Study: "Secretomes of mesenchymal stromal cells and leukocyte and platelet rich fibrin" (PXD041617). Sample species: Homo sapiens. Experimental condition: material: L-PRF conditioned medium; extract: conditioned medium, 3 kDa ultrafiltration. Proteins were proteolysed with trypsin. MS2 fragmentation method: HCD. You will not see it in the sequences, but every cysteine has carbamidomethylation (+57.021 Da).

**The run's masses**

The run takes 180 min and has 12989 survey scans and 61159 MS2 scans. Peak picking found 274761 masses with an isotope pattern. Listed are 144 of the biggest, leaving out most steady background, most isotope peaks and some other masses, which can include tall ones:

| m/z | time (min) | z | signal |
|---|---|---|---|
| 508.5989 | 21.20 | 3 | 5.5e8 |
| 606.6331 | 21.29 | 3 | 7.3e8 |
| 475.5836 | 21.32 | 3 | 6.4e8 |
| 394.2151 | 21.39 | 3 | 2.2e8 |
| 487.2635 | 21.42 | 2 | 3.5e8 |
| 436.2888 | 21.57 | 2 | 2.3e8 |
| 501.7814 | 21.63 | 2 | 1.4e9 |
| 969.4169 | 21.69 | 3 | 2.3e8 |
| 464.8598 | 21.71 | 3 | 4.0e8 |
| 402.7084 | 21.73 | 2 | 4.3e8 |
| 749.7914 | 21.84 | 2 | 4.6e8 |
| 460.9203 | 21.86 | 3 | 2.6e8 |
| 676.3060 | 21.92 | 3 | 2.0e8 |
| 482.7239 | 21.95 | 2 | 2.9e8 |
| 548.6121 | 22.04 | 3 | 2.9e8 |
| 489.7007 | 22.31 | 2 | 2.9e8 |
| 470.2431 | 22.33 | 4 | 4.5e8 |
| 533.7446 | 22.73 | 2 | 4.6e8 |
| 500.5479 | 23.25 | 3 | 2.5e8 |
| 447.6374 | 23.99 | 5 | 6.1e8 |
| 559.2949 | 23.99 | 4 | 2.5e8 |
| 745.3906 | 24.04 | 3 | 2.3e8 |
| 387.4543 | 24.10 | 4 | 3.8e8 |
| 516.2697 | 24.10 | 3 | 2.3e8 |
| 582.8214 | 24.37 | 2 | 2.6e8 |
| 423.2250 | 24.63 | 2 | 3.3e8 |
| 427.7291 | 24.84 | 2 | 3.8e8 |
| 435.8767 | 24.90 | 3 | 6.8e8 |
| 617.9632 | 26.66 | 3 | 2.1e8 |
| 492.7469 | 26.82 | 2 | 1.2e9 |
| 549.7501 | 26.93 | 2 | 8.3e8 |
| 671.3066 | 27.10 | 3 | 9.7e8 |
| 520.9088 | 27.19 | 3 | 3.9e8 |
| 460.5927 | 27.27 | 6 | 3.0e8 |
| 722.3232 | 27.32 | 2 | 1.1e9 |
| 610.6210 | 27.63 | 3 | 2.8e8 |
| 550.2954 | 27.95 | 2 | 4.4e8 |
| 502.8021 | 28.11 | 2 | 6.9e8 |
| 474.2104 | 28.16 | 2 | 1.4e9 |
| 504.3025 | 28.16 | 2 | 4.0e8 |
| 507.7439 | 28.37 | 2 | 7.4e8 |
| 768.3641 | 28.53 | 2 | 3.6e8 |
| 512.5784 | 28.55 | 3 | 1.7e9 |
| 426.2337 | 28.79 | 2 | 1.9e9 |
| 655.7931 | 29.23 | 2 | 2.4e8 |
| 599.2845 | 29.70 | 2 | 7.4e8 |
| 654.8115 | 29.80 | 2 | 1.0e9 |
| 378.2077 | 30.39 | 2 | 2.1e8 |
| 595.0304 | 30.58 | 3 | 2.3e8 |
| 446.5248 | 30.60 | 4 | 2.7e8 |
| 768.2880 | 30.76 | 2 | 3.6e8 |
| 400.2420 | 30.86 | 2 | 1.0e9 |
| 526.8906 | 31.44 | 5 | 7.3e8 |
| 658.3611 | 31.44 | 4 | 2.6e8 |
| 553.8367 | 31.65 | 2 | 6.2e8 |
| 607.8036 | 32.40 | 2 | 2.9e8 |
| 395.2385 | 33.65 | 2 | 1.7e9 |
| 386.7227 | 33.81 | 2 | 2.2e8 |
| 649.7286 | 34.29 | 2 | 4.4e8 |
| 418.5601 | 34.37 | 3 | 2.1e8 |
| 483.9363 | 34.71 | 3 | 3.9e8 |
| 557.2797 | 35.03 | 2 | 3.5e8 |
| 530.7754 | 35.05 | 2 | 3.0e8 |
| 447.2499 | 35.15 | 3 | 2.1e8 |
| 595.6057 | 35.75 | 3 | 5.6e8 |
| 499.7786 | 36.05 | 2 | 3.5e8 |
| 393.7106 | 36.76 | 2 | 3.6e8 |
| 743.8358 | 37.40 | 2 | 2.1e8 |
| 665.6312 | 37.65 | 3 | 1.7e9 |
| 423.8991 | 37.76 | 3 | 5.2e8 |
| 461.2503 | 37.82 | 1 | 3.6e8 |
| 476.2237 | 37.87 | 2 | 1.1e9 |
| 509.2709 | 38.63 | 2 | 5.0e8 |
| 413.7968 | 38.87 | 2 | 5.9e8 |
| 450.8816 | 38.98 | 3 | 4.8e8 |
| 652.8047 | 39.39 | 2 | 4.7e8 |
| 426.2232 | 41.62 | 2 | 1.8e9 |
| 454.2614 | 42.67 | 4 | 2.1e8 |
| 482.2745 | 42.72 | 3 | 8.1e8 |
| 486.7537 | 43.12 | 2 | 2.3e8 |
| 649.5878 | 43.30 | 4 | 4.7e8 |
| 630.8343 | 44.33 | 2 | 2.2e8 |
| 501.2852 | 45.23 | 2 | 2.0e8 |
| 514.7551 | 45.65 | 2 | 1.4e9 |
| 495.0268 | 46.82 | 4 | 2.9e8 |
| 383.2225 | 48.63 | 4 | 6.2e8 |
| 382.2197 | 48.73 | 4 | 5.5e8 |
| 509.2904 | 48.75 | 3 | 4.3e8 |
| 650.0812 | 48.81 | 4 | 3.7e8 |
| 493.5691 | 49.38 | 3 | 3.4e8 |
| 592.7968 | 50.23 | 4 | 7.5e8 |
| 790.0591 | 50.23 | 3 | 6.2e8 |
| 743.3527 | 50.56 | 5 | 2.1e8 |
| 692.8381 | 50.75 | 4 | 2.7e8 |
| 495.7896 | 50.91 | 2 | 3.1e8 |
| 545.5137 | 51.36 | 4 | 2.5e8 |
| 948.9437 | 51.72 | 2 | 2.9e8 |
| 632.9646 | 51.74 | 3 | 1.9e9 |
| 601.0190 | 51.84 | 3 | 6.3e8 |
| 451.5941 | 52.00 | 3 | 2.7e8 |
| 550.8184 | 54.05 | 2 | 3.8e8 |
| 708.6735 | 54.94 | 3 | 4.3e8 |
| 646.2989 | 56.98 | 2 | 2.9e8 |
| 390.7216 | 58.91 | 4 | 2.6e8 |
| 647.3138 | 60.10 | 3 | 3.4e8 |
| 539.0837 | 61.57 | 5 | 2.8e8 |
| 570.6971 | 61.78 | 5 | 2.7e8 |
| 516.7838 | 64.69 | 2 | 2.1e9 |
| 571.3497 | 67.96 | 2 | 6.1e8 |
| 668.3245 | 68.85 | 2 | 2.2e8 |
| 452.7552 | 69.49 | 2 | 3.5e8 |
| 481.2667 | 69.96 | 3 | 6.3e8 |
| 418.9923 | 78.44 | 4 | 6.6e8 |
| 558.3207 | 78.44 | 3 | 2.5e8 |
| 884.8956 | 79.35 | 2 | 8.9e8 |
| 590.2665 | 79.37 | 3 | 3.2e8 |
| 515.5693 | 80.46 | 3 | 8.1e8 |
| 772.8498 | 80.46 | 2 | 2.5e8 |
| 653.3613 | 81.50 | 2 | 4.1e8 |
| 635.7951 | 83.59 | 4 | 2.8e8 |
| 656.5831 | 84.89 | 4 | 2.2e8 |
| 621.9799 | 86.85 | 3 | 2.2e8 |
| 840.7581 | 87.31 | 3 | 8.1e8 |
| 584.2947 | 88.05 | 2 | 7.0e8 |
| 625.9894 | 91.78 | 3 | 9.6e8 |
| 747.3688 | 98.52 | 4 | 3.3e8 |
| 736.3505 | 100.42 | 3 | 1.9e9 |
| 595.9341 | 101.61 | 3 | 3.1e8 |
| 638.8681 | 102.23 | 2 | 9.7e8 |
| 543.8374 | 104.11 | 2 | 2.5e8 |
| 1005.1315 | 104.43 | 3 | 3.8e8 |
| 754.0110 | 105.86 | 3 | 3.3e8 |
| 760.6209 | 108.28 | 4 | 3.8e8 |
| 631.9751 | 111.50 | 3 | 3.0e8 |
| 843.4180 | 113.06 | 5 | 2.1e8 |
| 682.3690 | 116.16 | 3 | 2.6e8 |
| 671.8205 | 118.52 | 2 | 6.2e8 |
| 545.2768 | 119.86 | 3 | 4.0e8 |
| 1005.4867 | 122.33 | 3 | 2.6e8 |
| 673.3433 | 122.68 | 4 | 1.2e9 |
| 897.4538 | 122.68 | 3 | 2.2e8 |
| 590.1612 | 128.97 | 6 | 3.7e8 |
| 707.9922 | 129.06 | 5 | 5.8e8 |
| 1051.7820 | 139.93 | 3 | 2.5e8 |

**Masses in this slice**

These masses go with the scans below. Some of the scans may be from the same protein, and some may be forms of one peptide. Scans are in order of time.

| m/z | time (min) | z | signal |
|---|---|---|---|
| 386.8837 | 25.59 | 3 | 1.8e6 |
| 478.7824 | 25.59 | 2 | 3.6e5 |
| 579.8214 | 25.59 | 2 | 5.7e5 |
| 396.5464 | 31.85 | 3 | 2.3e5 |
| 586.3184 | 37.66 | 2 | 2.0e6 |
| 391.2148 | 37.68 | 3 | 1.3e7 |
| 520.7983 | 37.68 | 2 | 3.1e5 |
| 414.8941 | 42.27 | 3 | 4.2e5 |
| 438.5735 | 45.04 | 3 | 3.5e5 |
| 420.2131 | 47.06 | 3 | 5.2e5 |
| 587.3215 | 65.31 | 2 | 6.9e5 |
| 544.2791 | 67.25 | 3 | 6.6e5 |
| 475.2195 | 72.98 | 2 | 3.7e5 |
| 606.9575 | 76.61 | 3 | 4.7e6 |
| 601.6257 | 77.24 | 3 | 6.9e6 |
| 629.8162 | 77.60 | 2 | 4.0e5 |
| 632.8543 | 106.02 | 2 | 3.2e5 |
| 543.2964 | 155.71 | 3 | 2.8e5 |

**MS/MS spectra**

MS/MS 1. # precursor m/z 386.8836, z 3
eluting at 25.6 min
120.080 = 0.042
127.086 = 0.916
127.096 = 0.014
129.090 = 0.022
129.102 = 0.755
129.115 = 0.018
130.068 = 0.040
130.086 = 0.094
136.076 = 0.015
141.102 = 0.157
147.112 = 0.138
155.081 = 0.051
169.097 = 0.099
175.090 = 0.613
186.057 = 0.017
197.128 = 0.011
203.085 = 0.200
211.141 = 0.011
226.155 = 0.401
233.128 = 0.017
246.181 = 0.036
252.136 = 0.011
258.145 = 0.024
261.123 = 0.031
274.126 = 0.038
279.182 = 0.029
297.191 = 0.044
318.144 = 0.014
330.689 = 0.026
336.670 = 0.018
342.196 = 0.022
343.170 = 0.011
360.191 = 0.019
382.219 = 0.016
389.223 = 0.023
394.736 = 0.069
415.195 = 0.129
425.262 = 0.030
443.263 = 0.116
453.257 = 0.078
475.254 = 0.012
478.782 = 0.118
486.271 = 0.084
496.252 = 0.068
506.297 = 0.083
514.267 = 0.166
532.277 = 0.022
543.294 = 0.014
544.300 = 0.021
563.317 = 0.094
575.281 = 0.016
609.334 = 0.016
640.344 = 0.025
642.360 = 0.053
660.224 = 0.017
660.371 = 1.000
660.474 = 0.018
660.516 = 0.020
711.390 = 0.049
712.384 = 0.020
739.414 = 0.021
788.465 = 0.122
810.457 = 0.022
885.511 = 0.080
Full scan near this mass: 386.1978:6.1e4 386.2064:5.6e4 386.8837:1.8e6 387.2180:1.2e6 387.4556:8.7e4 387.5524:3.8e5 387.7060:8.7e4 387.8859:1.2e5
Ions assigned:
| m/z | ion |
|---|---|
| 147.112 | y1 +K |
| 246.181 | y2 +V |
| 506.297 | y4 +PY |
| 563.317 | y5 +G |
| 660.371 | y6 +P |
| 330.689 | y6^2 |
| 788.465 | y7 +K |
| 394.736 | y7^2 |
| 885.511 | y8 +P |
| 443.263 | y8^2 |
| 478.782 | y9^2 +A |
| 544.300 | y10^2 +M |
| 203.085 | b2 +AM |
| 129.102 | y1-H2O |
| 130.086 | y1-NH3 |
| 175.090 | a2 |
| 127.086 | PG-CO internal |
| 141.102 | AP-CO internal |
| 155.081 | PG internal |
| 169.097 | AP internal |
| 226.155 | PK internal |
| 233.128 | PY-CO internal |
| 252.136 | PGP internal |
| 261.123 | PY internal |
| 297.191 | APK internal |
| 318.144 | GPY internal |
| 360.191 | PYV internal |
| 415.195 | PGPY internal |
| 514.267 | PGPYV internal |
| 640.344 | PKPGPY internal |
| 136.076 | imm(Y) |
Hits:
1) AMAPKPGPYVK 99%

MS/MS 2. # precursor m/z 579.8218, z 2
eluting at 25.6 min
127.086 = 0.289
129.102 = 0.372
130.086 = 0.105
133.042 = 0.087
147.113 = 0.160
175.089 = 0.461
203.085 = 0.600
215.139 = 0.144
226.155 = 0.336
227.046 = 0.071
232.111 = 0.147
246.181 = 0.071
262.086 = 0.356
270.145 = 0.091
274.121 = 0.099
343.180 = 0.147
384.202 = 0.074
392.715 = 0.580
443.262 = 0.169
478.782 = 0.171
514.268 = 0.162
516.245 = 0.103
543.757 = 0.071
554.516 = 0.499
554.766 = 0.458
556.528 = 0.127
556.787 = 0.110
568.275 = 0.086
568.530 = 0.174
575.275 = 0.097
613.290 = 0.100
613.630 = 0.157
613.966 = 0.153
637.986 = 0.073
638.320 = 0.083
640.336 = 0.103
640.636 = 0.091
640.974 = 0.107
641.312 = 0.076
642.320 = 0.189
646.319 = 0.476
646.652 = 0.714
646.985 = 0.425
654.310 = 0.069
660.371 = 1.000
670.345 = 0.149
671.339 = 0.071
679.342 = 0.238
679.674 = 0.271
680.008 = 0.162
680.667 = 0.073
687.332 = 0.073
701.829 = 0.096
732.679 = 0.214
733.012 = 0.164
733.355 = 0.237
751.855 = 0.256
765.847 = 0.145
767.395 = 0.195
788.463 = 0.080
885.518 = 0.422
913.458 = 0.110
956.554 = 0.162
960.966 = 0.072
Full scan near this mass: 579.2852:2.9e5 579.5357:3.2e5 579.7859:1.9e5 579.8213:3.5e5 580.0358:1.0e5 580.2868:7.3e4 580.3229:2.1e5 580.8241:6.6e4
The same neutral mass as scan 1, in a different charge state and at about the same time. Recurring here: that scan's b2, y1, y2, y6, y7, y8, y8^2 and y9^2.
Ions assigned:
| m/z | ion |
|---|---|
| 147.113 | y1 +K |
| 246.181 | y2 +V |
| 660.371 | y6 |
| 788.463 | y7 +K |
| 885.518 | y8 +P |
| 443.262 | y8^2 |
| 956.554 | y9 +A |
| 478.782 | y9^2 |
| 203.085 | b2 +AM |
| 274.121 | b3 +A |
| 913.458 | b9 |
| 129.102 | y1-H2O |
| 130.086 | y1-NH3 |
| 175.089 | a2 |
| 514.268 | PGPYV internal |
Hits:
1) AMAPKPGPYVK 99%

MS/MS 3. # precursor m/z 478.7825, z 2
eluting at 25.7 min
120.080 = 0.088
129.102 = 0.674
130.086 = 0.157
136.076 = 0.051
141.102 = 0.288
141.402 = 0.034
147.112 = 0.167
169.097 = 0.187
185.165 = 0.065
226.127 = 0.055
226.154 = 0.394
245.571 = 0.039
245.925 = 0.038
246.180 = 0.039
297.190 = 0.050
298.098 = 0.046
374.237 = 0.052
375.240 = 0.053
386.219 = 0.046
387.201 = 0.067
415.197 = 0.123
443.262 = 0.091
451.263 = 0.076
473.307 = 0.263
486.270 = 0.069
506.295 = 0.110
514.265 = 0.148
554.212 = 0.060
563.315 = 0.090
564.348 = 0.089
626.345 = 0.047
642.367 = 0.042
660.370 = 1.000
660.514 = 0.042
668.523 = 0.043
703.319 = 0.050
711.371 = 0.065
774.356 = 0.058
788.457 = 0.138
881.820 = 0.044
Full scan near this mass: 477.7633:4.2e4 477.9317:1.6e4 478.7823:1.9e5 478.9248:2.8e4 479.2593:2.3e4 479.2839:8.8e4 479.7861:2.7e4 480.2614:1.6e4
Against scan 1, the neutral mass is about 202.08 Da lighter. The two peak together, so the shorter may have broken off the longer in the ion source. Recurring here: scan 1's y1, y2, y4, y5, y6, y7 and y8^2.
Ions assigned:
| m/z | ion |
|---|---|
| 147.112 | y1 +K |
| 246.180 | y2 +V |
| 506.295 | y4 +PY |
| 563.315 | y5 +G |
| 660.370 | y6 +P |
| 788.457 | y7 +K |
| 443.262 | y8^2 +P |
| 169.097 | b2 +AP |
| 297.190 | b3 +K |
| 451.263 | b5 +PG |
| 711.371 | b7 +PY |
| 129.102 | y1-H2O |
| 130.086 | y1-NH3 |
| 386.219 | y7-NH3^2 |
| 141.102 | a2 |
| 226.154 | PK internal |
| 415.197 | PGPY internal |
| 514.265 | PGPYV internal |
| 136.076 | imm(Y) |
Hits:
1) APKPGPYVK 99%

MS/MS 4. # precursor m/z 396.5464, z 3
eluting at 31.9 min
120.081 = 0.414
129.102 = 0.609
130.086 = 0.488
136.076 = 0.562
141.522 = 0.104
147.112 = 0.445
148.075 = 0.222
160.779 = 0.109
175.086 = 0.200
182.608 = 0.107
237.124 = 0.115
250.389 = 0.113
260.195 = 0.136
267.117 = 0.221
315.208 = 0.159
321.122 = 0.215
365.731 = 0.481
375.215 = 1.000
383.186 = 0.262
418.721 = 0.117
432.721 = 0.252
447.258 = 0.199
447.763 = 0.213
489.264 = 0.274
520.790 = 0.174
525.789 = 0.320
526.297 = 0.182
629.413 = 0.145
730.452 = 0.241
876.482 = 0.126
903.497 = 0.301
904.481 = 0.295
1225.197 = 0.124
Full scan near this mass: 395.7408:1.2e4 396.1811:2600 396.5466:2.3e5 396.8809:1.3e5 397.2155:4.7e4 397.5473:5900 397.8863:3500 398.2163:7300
Ions assigned:
| m/z | ion |
|---|---|
| 147.112 | y1 +K |
| 260.195 | y2 +L |
| 629.413 | y5 +NRV |
| 315.208 | y5^2 |
| 730.452 | y6 +T |
| 365.731 | y6^2 |
| 447.258 | y7^2 +Y |
| 520.790 | y8^2 +F |
| 129.102 | y1-H2O |
| 130.086 | y1-NH3 |
| 876.482 | y7-NH3 |
| 267.117 | a2 |
| 120.081 | imm(F) |
| 136.076 | imm(Y) |
| 447.763 | y7^2 13C |
Hits:
1) M(+15.99)FYTNRVLK 99%

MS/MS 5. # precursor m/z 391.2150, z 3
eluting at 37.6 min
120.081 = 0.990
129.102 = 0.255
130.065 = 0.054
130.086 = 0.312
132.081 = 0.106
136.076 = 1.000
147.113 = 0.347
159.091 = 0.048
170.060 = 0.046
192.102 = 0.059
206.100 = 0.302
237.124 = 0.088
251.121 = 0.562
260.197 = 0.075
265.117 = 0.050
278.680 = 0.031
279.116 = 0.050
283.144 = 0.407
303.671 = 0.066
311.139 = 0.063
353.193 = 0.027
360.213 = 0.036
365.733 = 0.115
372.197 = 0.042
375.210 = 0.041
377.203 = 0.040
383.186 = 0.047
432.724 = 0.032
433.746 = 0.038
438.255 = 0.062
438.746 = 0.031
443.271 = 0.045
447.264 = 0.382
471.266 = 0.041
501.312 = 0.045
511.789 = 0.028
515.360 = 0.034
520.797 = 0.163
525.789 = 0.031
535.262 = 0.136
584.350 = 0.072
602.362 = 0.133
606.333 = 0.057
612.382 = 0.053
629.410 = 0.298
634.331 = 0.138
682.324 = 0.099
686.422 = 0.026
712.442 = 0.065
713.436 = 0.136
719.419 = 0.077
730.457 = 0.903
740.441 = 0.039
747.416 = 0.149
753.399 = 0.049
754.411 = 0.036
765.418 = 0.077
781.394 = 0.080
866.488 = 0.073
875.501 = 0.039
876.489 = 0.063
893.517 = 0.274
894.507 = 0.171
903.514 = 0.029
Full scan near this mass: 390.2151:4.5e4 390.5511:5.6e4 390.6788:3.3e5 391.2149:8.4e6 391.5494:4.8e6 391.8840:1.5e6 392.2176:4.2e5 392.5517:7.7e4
Against scan 4, the neutral mass is about 15.99 Da lighter. The peaks in common include scan 4's y1, y2, y5, y6, y6^2, y7^2 and y8^2.
Ions assigned:
| m/z | ion |
|---|---|
| 147.113 | y1 +K |
| 260.197 | y2 +L |
| 629.410 | y5 +NRV |
| 730.457 | y6 +T |
| 365.733 | y6^2 |
| 893.517 | y7 +Y |
| 447.264 | y7^2 |
| 520.797 | y8^2 +F |
| 279.116 | b2 +MF |
| 129.102 | y1-H2O |
| 130.086 | y1-NH3 |
| 612.382 | y5-NH3 |
| 712.442 | y6-H2O |
| 713.436 | y6-NH3 |
| 875.501 | y7-H2O |
| 876.489 | y7-NH3 |
| 438.255 | y7-H2O^2 |
| 438.746 | y7-NH3^2 |
| 511.789 | y8-H2O^2 |
| 251.121 | a2 |
| 237.124 | YT-CO internal |
| 265.117 | YT internal |
| 283.144 | FY-CO internal |
| 311.139 | FY internal |
| 372.197 | TNR internal |
| 471.266 | TNRV internal |
| 535.262 | YTNR internal |
| 120.081 | imm(F) |
| 136.076 | imm(Y) |
Hits:
1) MFYTNRVLK 99%

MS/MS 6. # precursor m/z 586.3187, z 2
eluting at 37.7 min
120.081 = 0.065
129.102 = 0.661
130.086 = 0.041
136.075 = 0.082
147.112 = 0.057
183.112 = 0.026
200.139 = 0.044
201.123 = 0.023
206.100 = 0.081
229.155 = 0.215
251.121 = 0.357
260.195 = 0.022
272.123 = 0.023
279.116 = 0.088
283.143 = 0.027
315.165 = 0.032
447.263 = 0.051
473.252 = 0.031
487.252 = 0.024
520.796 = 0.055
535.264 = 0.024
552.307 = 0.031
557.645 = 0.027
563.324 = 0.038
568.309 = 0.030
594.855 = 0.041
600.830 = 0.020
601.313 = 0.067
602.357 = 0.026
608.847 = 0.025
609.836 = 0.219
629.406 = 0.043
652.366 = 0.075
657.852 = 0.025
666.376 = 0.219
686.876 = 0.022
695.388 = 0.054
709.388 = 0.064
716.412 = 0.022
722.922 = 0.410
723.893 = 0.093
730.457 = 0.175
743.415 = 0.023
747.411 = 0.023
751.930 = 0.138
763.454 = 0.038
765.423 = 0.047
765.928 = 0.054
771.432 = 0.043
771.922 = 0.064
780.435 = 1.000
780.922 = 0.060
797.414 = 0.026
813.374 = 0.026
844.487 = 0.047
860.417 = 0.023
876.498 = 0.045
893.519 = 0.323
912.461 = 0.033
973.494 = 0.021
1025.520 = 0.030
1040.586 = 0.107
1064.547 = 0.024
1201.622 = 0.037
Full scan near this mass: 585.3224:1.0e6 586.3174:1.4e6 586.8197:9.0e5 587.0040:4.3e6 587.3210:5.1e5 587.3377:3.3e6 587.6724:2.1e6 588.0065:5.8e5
The same neutral mass as scan 5, at another charge and at about the same time. Recurring here: that scan's b2, y1, y2, y5, y6, y7, y7^2 and y8^2.
Ions assigned:
| m/z | ion |
|---|---|
| 147.112 | y1 +K |
| 260.195 | y2 +L |
| 629.406 | y5 +NRV |
| 730.457 | y6 +T |
| 893.519 | y7 +Y |
| 447.263 | y7^2 |
| 1040.586 | y8 +F |
| 520.796 | y8^2 |
| 279.116 | b2 +MF |
| 813.374 | b6 |
| 1025.520 | b8 +VL |
| 129.102 | y1-H2O |
| 130.086 | y1-NH3 |
| 876.498 | y7-NH3 |
| 251.121 | a2 |
| 535.264 | YTNR internal |
| 120.081 | imm(F) |
| 136.075 | imm(Y) |
Hits:
1) MFYTNRVLK 99%

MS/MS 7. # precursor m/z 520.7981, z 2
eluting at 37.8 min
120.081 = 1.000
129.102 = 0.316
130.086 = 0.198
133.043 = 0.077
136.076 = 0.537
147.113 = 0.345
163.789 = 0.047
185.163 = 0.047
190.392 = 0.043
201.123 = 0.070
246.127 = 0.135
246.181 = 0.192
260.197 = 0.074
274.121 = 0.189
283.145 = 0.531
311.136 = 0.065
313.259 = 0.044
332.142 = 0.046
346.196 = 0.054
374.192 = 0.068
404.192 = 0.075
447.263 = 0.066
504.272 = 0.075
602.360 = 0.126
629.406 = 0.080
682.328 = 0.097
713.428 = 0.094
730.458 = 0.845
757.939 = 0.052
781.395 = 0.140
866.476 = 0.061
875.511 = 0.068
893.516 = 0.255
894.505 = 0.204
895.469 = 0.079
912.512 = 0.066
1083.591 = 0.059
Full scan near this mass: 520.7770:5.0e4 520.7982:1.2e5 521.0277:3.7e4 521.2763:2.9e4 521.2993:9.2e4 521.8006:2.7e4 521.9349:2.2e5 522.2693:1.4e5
Against scan 6, the neutral mass is about 131.04 Da lighter. The two peak together, so the shorter may have broken off the longer in the ion source. Shared peaks include that scan's y1, y2, y5, y6, y7 and y7^2. Moved by the same mass: scan 6's b6 to 682.328 (b5 here).
Ions assigned:
| m/z | ion |
|---|---|
| 147.113 | y1 +K |
| 260.197 | y2 +L |
| 629.406 | y5 +NRV |
| 730.458 | y6 +T |
| 893.516 | y7 +Y |
| 447.263 | y7^2 |
| 311.136 | b2 +FY |
| 682.328 | b5 +TNR |
| 781.395 | b6 +V |
| 129.102 | y1-H2O |
| 130.086 | y1-NH3 |
| 713.428 | y6-NH3 |
| 875.511 | y7-H2O |
| 283.145 | a2 |
| 120.081 | imm(F) |
| 136.076 | imm(Y) |
Hits:
1) FYTNRVLK 99%

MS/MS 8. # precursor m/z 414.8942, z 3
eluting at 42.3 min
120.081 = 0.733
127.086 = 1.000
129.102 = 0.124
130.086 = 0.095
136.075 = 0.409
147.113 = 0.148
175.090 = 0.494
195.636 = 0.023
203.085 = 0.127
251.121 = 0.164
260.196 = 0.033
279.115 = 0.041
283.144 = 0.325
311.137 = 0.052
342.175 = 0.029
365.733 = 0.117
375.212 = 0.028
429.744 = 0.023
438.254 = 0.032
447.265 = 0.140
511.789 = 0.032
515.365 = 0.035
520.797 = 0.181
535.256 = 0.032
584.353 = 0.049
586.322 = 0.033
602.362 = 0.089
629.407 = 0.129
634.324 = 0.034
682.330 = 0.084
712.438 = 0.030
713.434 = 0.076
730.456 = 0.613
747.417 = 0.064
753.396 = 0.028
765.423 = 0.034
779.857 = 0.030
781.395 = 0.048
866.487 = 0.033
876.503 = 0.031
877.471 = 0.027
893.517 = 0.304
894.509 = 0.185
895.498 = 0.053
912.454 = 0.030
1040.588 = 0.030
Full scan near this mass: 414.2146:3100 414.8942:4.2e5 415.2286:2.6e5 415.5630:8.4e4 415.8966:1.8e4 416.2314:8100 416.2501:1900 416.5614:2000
Compared with scan 5, the neutral mass is about 71.04 Da heavier. Recurring here: that scan's y1, y2, y5, y6, y6^2, y7, y7^2 and y8^2.
Ions assigned:
| m/z | ion |
|---|---|
| 147.113 | y1 +K |
| 260.196 | y2 +L |
| 515.365 | y4 +RV |
| 629.407 | y5 +N |
| 730.456 | y6 +T |
| 365.733 | y6^2 |
| 893.517 | y7 +Y |
| 447.265 | y7^2 |
| 1040.588 | y8 +F |
| 520.797 | y8^2 |
| 586.322 | y9^2 +M |
| 203.085 | b2 +AM |
| 129.102 | y1-H2O |
| 130.086 | y1-NH3 |
| 712.438 | y6-H2O |
| 713.434 | y6-NH3 |
| 876.503 | y7-NH3 |
| 438.254 | y7-H2O^2 |
| 511.789 | y8-H2O^2 |
| 175.090 | a2 |
| 251.121 | MF-CO internal |
| 279.115 | MF internal |
| 283.144 | FY-CO internal |
| 311.137 | FY internal |
| 120.081 | imm(F) |
| 136.075 | imm(Y) |
Hits:
1) AMFYTNRVLK 99%

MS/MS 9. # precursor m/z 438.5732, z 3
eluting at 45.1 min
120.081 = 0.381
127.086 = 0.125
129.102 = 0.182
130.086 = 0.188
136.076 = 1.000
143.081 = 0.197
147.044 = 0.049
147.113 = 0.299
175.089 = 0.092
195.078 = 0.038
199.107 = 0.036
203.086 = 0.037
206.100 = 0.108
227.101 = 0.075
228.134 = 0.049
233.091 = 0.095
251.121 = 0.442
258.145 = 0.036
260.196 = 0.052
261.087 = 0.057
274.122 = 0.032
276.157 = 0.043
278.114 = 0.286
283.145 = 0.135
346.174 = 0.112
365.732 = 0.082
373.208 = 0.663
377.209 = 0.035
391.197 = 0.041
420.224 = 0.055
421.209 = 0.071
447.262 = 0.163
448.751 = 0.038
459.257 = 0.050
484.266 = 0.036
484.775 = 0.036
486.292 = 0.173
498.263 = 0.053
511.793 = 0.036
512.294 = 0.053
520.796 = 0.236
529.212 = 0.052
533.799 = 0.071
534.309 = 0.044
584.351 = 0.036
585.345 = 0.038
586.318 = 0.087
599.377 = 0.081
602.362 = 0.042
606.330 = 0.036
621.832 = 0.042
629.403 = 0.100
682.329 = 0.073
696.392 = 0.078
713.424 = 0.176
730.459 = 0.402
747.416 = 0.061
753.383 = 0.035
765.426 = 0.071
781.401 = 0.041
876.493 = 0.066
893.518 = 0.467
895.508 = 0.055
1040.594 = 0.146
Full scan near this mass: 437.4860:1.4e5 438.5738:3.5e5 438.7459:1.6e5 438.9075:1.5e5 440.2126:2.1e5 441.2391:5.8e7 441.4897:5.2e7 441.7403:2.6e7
Against scan 8, this peptide measures about 71.04 Da heavier. Shared peaks include that scan's y5, y6, y6^2, y7, y7^2, y8, y8^2 and y9^2. Shifted by that mass: scan 8's b2 to 274.122 (b3 here).
Ions assigned:
| m/z | ion |
|---|---|
| 147.113 | y1 +K |
| 260.196 | y2 +L |
| 629.403 | y5 +NRV |
| 730.459 | y6 +T |
| 365.732 | y6^2 |
| 893.518 | y7 +Y |
| 447.262 | y7^2 |
| 1040.594 | y8 +F |
| 520.796 | y8^2 |
| 586.318 | y9^2 +M |
| 621.832 | y10^2 +A |
| 143.081 | b2 +AA |
| 274.122 | b3 +M |
| 129.102 | y1-H2O |
| 130.086 | y1-NH3 |
| 713.424 | y6-NH3 |
| 876.493 | y7-NH3 |
| 511.793 | y8-H2O^2 |
| 175.089 | AM-CO internal |
| 203.086 | AM internal |
| 120.081 | imm(F) |
| 136.076 | imm(Y) |
Hits:
1) AAMFYTNRVLK 99%

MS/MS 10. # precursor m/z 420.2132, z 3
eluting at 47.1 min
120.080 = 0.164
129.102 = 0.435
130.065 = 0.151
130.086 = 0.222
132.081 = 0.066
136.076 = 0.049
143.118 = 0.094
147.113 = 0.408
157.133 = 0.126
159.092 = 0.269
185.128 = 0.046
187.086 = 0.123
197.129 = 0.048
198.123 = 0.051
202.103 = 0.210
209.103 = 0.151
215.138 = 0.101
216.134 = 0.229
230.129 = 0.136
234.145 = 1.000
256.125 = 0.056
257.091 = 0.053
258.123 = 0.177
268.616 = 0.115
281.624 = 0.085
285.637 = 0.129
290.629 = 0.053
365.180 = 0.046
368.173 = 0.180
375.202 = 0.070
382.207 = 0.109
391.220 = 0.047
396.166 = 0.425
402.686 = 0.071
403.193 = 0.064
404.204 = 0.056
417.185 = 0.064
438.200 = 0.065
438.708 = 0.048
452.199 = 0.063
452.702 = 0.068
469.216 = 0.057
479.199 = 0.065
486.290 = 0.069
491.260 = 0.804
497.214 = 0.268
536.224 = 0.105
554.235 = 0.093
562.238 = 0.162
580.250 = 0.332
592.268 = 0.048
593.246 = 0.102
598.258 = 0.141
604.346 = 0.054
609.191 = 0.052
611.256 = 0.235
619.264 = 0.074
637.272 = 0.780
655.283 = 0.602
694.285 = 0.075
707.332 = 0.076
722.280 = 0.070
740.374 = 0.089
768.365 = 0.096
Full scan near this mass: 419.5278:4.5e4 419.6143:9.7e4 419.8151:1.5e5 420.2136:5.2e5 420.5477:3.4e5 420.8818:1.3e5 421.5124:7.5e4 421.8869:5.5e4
Ions assigned:
| m/z | ion |
|---|---|
| 147.113 | y1 +K |
| 234.145 | y2 +S |
| 491.260 | y4 +AW |
| 604.346 | y5 +L |
| 396.166 | b3 +(-18.01)-EFH |
| 497.214 | b4 +T |
| 598.258 | b5 +T |
| 655.283 | b6 +G |
| 768.365 | b7 +L |
| 129.102 | y1-H2O |
| 130.086 | y1-NH3 |
| 216.134 | y2-H2O |
| 403.193 | y3-NH3 |
| 202.103 | y3-NH3^2 |
| 479.199 | b4-H2O |
| 580.250 | b5-H2O |
| 290.629 | b5-H2O^2 |
| 637.272 | b6-H2O |
| 368.173 | a3 |
| 469.216 | a4 |
| 740.374 | a7 |
| 157.133 | LA-CO internal |
| 185.128 | LA internal |
| 230.129 | AW-CO internal |
| 258.123 | AW internal |
| 120.080 | imm(F) |
| 159.092 | imm(W) |
Hits:
1) (-18.01)-EFHTTGLAWSK 75%

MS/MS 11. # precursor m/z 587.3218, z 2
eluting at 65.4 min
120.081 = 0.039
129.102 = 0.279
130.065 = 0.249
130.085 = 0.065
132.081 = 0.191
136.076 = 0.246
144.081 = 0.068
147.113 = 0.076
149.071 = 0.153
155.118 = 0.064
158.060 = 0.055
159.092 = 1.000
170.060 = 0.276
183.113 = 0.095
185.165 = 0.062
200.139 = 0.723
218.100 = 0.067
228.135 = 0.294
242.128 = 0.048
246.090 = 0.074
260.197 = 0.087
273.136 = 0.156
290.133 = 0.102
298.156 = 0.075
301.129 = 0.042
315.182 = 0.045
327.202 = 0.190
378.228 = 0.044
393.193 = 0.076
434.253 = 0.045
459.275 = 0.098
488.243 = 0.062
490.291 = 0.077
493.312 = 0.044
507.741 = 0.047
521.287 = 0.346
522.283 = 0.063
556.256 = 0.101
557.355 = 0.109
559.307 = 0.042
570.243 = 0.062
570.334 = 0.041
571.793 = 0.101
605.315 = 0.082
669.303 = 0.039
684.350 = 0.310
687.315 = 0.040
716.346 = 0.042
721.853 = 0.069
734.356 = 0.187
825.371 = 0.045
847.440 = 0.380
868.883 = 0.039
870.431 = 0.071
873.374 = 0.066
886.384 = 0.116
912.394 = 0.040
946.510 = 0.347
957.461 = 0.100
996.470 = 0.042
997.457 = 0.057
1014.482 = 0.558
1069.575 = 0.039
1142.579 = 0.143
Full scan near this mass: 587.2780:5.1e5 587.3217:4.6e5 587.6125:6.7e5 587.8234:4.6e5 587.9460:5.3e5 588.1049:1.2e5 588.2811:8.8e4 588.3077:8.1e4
Ions assigned:
| m/z | ion |
|---|---|
| 147.113 | y1 +K |
| 260.197 | y2 +L |
| 490.291 | y4 +TE |
| 605.315 | y5 +D |
| 734.356 | y6 +E |
| 847.440 | y7 +I |
| 946.510 | y8 +V |
| 228.135 | b2 +NL |
| 327.202 | b3 +V |
| 129.102 | y1-H2O |
| 130.085 | y1-NH3 |
| 716.346 | y6-H2O |
| 200.139 | a2 |
Hits:
1) NLVIEDTELK 99%

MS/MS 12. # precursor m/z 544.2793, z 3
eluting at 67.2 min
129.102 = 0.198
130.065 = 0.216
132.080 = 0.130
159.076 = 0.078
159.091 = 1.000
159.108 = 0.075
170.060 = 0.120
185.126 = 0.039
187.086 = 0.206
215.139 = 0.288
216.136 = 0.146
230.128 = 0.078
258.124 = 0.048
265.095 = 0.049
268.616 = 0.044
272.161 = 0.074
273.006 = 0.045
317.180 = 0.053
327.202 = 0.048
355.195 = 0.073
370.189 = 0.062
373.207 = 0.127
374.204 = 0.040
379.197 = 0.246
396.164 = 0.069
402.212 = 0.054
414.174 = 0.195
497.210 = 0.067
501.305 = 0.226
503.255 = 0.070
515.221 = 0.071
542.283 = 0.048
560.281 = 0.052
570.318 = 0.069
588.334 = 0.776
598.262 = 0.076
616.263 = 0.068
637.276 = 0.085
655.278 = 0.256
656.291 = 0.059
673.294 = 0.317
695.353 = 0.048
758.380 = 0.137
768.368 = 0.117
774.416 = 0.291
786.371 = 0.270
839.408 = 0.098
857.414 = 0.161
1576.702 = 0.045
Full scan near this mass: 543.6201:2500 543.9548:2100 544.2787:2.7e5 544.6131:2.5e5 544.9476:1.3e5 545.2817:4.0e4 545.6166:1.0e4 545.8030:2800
Ions assigned:
| m/z | ion |
|---|---|
| 215.139 | y2 +PV |
| 272.161 | y3 +G |
| 373.207 | y4 +T |
| 501.305 | y5 +K |
| 588.334 | y6 +S |
| 774.416 | y7 +W |
| 414.174 | b3 +EFH |
| 515.221 | b4 +T |
| 616.263 | b5 +T |
| 673.294 | b6 +G |
| 786.371 | b7 +L |
| 857.414 | b8 +A |
| 355.195 | y4-H2O |
| 570.318 | y6-H2O |
| 379.197 | y7-NH3^2 |
| 396.164 | b3-H2O |
| 497.210 | b4-H2O |
| 598.262 | b5-H2O |
| 655.278 | b6-H2O |
| 768.368 | b7-H2O |
| 839.408 | b8-H2O |
| 758.380 | a7 |
| 159.076 | TG internal |
| 185.126 | LA internal |
| 216.136 | SK internal |
| 230.128 | AW-CO internal |
| 258.124 | AW internal |
| 317.180 | SKT internal |
| 374.204 | SKTG internal |
| 402.212 | WSK internal |
| 159.091 | imm(W) |
Hits:
1) EFHTTGLAWSKTGPV 99%

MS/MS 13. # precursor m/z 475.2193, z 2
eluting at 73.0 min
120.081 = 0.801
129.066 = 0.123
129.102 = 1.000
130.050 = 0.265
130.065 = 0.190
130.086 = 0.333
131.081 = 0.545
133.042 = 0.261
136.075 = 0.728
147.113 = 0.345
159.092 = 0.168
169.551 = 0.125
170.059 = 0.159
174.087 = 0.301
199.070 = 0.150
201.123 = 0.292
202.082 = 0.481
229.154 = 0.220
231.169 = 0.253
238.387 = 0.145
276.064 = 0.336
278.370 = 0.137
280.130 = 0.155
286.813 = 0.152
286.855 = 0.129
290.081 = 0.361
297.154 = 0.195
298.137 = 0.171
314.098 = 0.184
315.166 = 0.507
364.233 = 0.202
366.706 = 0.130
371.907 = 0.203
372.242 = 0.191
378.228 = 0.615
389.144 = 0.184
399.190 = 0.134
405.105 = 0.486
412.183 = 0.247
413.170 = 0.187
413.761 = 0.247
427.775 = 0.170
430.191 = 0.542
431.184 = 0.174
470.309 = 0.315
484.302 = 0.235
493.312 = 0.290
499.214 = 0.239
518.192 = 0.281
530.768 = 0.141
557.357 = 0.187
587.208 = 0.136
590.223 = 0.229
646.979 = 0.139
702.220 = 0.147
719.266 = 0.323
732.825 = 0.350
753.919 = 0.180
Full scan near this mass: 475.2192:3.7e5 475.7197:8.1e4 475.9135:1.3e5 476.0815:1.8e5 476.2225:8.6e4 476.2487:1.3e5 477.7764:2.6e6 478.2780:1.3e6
Ions assigned:
| m/z | ion |
|---|---|
| 231.169 | y2 +IV |
| 202.082 | b2 +NS |
| 315.166 | b3 +L |
| 430.191 | b4 +D |
| 590.223 | b5 +C |
| 719.266 | b6 +E |
| 297.154 | b3-H2O |
| 298.137 | b3-NH3 |
| 412.183 | b4-H2O |
| 413.170 | b4-NH3 |
| 174.087 | a2 |
| 405.105 | DCE internal |
| 518.192 | LDCE internal |
| 133.042 | imm(C(cam)) |
Hits:
1) NSLDCEIV 95%

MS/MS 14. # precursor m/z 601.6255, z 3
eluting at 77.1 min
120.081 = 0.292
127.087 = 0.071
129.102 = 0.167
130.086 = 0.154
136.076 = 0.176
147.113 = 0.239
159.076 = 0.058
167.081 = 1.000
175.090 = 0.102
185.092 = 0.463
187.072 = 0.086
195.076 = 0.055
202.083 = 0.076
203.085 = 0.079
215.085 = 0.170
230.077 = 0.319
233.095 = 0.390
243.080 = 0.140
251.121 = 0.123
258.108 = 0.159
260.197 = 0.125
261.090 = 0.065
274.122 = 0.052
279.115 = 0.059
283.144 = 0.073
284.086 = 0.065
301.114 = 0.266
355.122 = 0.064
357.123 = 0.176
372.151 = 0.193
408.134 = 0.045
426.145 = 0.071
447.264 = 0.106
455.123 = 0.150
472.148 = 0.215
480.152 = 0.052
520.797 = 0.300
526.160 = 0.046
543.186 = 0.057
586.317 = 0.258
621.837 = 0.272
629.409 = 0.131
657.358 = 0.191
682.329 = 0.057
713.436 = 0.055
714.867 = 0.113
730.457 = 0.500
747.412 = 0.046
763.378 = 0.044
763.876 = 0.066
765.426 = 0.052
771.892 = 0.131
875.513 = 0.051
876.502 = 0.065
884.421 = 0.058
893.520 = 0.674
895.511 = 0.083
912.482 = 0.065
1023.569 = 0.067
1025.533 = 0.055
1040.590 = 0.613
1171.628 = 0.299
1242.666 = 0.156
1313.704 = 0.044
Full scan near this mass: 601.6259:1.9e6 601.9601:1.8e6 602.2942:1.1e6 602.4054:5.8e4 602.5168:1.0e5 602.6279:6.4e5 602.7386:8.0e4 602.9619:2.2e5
Relative to scan 9, the neutral mass is about 489.16 Da heavier. Shared peaks include scan 9's y5, y6, y7, y7^2, y8, y8^2, y9^2 and y10^2.
Ions assigned:
| m/z | ion |
|---|---|
| 147.113 | y1 +K |
| 260.197 | y2 +L |
| 629.409 | y5 +NRV |
| 730.457 | y6 +T |
| 893.520 | y7 +Y |
| 447.264 | y7^2 |
| 1040.590 | y8 +F |
| 520.797 | y8^2 |
| 1171.628 | y9 +M |
| 586.317 | y9^2 |
| 1242.666 | y10 +A |
| 621.837 | y10^2 |
| 1313.704 | y11 +A |
| 657.358 | y11^2 |
| 714.867 | y12^2 +D |
| 771.892 | y13^2 +N |
| 261.090 | b2 +EM |
| 129.102 | y1-H2O |
| 130.086 | y1-NH3 |
| 713.436 | y6-NH3 |
| 875.513 | y7-H2O |
| 876.502 | y7-NH3 |
| 1023.569 | y8-NH3 |
| 763.378 | y13-NH3^2 |
| 243.080 | b2-H2O |
| 357.123 | b3-H2O |
| 472.148 | b4-H2O |
| 543.186 | b5-H2O |
| 233.095 | a2 |
| 159.076 | DA-CO internal |
| 175.090 | AM-CO internal |
| 187.072 | DA internal |
| 202.083 | ND-CO internal |
| 203.085 | AM internal |
| 230.077 | ND internal |
| 251.121 | MF-CO internal |
| 258.108 | DAA internal |
| 274.122 | AAM internal |
| 279.115 | MF internal |
| 301.114 | NDA internal |
| 372.151 | NDAA internal |
| 120.081 | imm(F) |
| 136.076 | imm(Y) |
| 763.876 | y13-NH3^2 13C |
Hits:
1) EMNDAAMFYTNRVLK 99%

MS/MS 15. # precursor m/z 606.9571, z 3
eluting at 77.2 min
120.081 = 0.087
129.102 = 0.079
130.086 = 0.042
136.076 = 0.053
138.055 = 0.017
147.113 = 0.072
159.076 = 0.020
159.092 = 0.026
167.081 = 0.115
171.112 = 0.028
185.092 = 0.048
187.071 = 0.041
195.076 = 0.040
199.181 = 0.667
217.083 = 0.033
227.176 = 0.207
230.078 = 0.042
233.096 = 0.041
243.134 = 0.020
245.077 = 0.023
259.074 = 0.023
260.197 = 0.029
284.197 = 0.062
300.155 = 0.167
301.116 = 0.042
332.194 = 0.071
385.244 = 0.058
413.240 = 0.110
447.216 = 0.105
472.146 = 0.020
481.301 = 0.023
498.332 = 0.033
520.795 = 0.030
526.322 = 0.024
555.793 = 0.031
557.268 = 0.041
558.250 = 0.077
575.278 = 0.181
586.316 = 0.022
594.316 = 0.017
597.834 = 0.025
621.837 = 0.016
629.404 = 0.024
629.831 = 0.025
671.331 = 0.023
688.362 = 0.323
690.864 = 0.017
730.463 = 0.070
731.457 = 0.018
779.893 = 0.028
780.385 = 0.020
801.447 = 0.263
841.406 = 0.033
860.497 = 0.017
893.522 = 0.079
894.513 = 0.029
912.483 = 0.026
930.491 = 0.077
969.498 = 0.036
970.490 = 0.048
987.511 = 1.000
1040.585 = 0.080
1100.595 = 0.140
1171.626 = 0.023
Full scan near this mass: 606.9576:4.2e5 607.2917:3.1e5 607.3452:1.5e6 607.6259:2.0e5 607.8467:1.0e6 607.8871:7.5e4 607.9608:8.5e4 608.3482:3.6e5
Ions assigned:
| m/z | ion |
|---|---|
| 147.113 | y1 +K |
| 260.197 | y2 +L |
| 629.404 | y5 +NRV |
| 730.463 | y6 +T |
| 893.522 | y7 +Y |
| 1040.585 | y8 +F |
| 520.795 | y8^2 |
| 594.316 | y9^2 +M(+15.99) |
| 629.831 | y10^2 +A |
| 779.893 | y13^2 +NDA |
| 129.102 | y1-H2O |
| 130.086 | y1-NH3 |
| 498.332 | y4-NH3 |
| 597.834 | y10-CH4SO^2 |
| 472.146 | b4-H2O |
| 233.096 | a2 |
| 120.081 | imm(F) |
| 136.076 | imm(Y) |
Hits:
1) EMNDAAM(+15.99)FYTNRVLK 45%
2) EM(+15.99)NDAAMFYTNRVLK 40%
The site of the modification is ambiguous.

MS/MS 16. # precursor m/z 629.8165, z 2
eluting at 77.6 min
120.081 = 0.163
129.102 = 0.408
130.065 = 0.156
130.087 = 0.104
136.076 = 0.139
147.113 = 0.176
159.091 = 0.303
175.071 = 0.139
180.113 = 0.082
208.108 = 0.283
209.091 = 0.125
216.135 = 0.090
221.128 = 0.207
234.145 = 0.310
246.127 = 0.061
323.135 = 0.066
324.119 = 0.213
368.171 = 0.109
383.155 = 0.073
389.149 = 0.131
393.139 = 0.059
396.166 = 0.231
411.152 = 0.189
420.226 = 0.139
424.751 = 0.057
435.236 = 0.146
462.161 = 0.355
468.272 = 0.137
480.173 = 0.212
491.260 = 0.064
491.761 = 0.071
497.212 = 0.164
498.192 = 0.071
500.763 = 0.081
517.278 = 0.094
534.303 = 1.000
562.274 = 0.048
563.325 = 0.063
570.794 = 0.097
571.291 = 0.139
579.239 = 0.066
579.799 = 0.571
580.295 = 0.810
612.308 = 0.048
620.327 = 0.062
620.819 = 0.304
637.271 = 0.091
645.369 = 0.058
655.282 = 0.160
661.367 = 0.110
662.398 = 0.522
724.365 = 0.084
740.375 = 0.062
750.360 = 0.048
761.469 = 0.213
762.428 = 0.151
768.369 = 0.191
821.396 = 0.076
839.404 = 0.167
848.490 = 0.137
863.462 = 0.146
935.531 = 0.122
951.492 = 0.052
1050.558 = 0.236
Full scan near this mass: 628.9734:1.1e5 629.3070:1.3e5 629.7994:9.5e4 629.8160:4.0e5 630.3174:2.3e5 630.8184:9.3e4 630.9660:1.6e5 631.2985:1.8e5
Ions assigned:
| m/z | ion |
|---|---|
| 147.113 | y1 +K |
| 234.145 | y2 +S |
| 420.226 | y3 +W |
| 491.260 | y4 +A |
| 661.367 | y6 +GL |
| 863.462 | y8 +TT |
| 500.763 | y9^2 +H |
| 396.166 | b3 +(-18.01)-EFH |
| 497.212 | b4 +T |
| 655.282 | b6 +TG |
| 768.369 | b7 +L |
| 839.404 | b8 +A |
| 129.102 | y1-H2O |
| 130.087 | y1-NH3 |
| 216.135 | y2-H2O |
| 491.761 | y9-H2O^2 |
| 637.271 | b6-H2O |
| 750.360 | b7-H2O |
| 821.396 | b8-H2O |
| 368.171 | a3 |
| 740.375 | a7 |
| 120.081 | imm(F) |
| 159.091 | imm(W) |
Hits:
1) (-18.01)-EFHTTGLAWSK 75%

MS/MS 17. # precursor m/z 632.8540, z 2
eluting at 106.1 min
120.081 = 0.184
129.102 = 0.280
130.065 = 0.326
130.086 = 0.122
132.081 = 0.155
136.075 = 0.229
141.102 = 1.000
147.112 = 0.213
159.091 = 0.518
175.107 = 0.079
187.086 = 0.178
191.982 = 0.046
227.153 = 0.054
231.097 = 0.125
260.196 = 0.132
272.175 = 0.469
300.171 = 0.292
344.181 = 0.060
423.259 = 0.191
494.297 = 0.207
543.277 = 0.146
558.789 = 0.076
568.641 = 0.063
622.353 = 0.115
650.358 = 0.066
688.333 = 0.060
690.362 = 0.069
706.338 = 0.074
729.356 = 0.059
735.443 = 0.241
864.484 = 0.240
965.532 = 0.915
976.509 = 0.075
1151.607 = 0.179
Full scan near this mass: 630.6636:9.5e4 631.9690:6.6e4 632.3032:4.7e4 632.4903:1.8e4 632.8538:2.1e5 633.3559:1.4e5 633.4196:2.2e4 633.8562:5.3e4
Ions assigned:
| m/z | ion |
|---|---|
| 147.112 | y1 +K |
| 260.196 | y2 +I |
| 423.259 | y3 +Y |
| 494.297 | y4 +A |
| 622.353 | y5 +Q |
| 735.443 | y6 +L |
| 864.484 | y7 +E |
| 965.532 | y8 +T |
| 1151.607 | y9 +W |
| 300.171 | b2 +IW |
| 129.102 | y1-H2O |
| 130.086 | y1-NH3 |
| 272.175 | a2 |
| 231.097 | TE internal |
| 344.181 | TEL internal |
| 136.075 | imm(Y) |
| 159.091 | imm(W) |
Hits:
1) IWTELQAYIK 99%

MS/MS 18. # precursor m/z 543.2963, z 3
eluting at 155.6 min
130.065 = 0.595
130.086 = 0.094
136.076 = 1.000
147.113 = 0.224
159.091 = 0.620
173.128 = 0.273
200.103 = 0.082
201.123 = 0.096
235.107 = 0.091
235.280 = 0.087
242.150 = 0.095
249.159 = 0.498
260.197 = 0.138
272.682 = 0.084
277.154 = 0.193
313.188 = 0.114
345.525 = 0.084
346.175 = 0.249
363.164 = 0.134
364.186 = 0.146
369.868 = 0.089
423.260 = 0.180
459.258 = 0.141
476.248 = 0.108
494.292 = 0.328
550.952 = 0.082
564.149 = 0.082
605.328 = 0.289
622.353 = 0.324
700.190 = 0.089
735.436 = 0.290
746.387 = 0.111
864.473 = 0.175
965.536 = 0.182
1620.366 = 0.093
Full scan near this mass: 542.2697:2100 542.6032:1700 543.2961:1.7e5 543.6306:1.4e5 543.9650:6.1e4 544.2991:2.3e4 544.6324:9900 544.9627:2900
Against scan 17, the neutral mass is about 363.17 Da heavier. Recurring here: that scan's y1, y2, y3, y4, y5, y6, y7 and y8.
Ions assigned:
| m/z | ion |
|---|---|
| 147.113 | y1 +K |
| 260.197 | y2 +I |
| 423.260 | y3 +Y |
| 494.292 | y4 +A |
| 622.353 | y5 +Q |
| 735.436 | y6 +L |
| 864.473 | y7 +E |
| 965.536 | y8 +T |
| 277.154 | b2 +YL |
| 364.186 | b3 +S |
| 130.086 | y1-NH3 |
| 605.328 | y5-NH3 |
| 346.175 | b3-H2O |
| 459.258 | b4-H2O |
| 746.387 | b6-H2O |
| 249.159 | a2 |
| 173.128 | LS-CO internal |
| 200.103 | QA internal |
| 201.123 | LS internal |
| 235.107 | AY internal |
| 242.150 | LQ internal |
| 313.188 | LQA internal |
| 363.164 | QAY internal |
| 476.248 | LQAY internal |
| 136.076 | imm(Y) |
| 159.091 | imm(W) |
Hits:
1) YLSIWTELQAYIK 99%

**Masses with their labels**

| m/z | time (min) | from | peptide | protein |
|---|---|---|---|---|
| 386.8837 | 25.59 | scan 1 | AMAPKPGPYVK | CAP1 |
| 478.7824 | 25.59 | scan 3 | APKPGPYVK | CAP1 |
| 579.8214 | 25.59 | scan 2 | AMAPKPGPYVK | CAP1 |
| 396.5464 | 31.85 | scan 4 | M(+15.99)FYTNRVLK | CAP1 |
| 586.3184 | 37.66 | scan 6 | MFYTNRVLK | CAP1 |
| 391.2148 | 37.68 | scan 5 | MFYTNRVLK | CAP1 |
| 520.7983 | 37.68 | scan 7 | FYTNRVLK | CAP1 (or a close relative) |
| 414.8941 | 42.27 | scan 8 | AMFYTNRVLK | CAP1 |
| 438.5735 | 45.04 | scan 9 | AAMFYTNRVLK | CAP1 |
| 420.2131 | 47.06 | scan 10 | (-18.01)-EFHTTGLAWSK (uncertain) | CAP1, if the peptide is right |
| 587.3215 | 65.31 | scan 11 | NLVIEDTELK | CAP1 |
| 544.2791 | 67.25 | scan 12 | EFHTTGLAWSKTGPV | CAP1 |
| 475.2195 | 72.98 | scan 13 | NSLDCEIV | CAP1 |
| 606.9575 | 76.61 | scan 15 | EMNDAAM(+15.99)FYTNRVLK (site uncertain) | CAP1 |
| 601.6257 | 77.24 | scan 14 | EMNDAAMFYTNRVLK | CAP1 |
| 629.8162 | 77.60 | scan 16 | (-18.01)-EFHTTGLAWSK (uncertain) | CAP1, if the peptide is right |
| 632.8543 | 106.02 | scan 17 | IWTELQAYIK | CAP1 |
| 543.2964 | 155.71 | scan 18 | YLSIWTELQAYIK | CAP1 |

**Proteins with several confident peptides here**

- Scans 1, 2, 3, 4, 5, 6, 7, 8, 9, 11, 12, 13, 14, 15, 17 and 18: 12 peptides of Adenylyl cyclase-associated protein 1 (CAP1, Q01518). These scans cover residues 145-170, 186-213, 339-348 and 423-430 of its 475 residues. 1 of the peptides could also come from a close relative. Scans 10 and 16 may belong here too.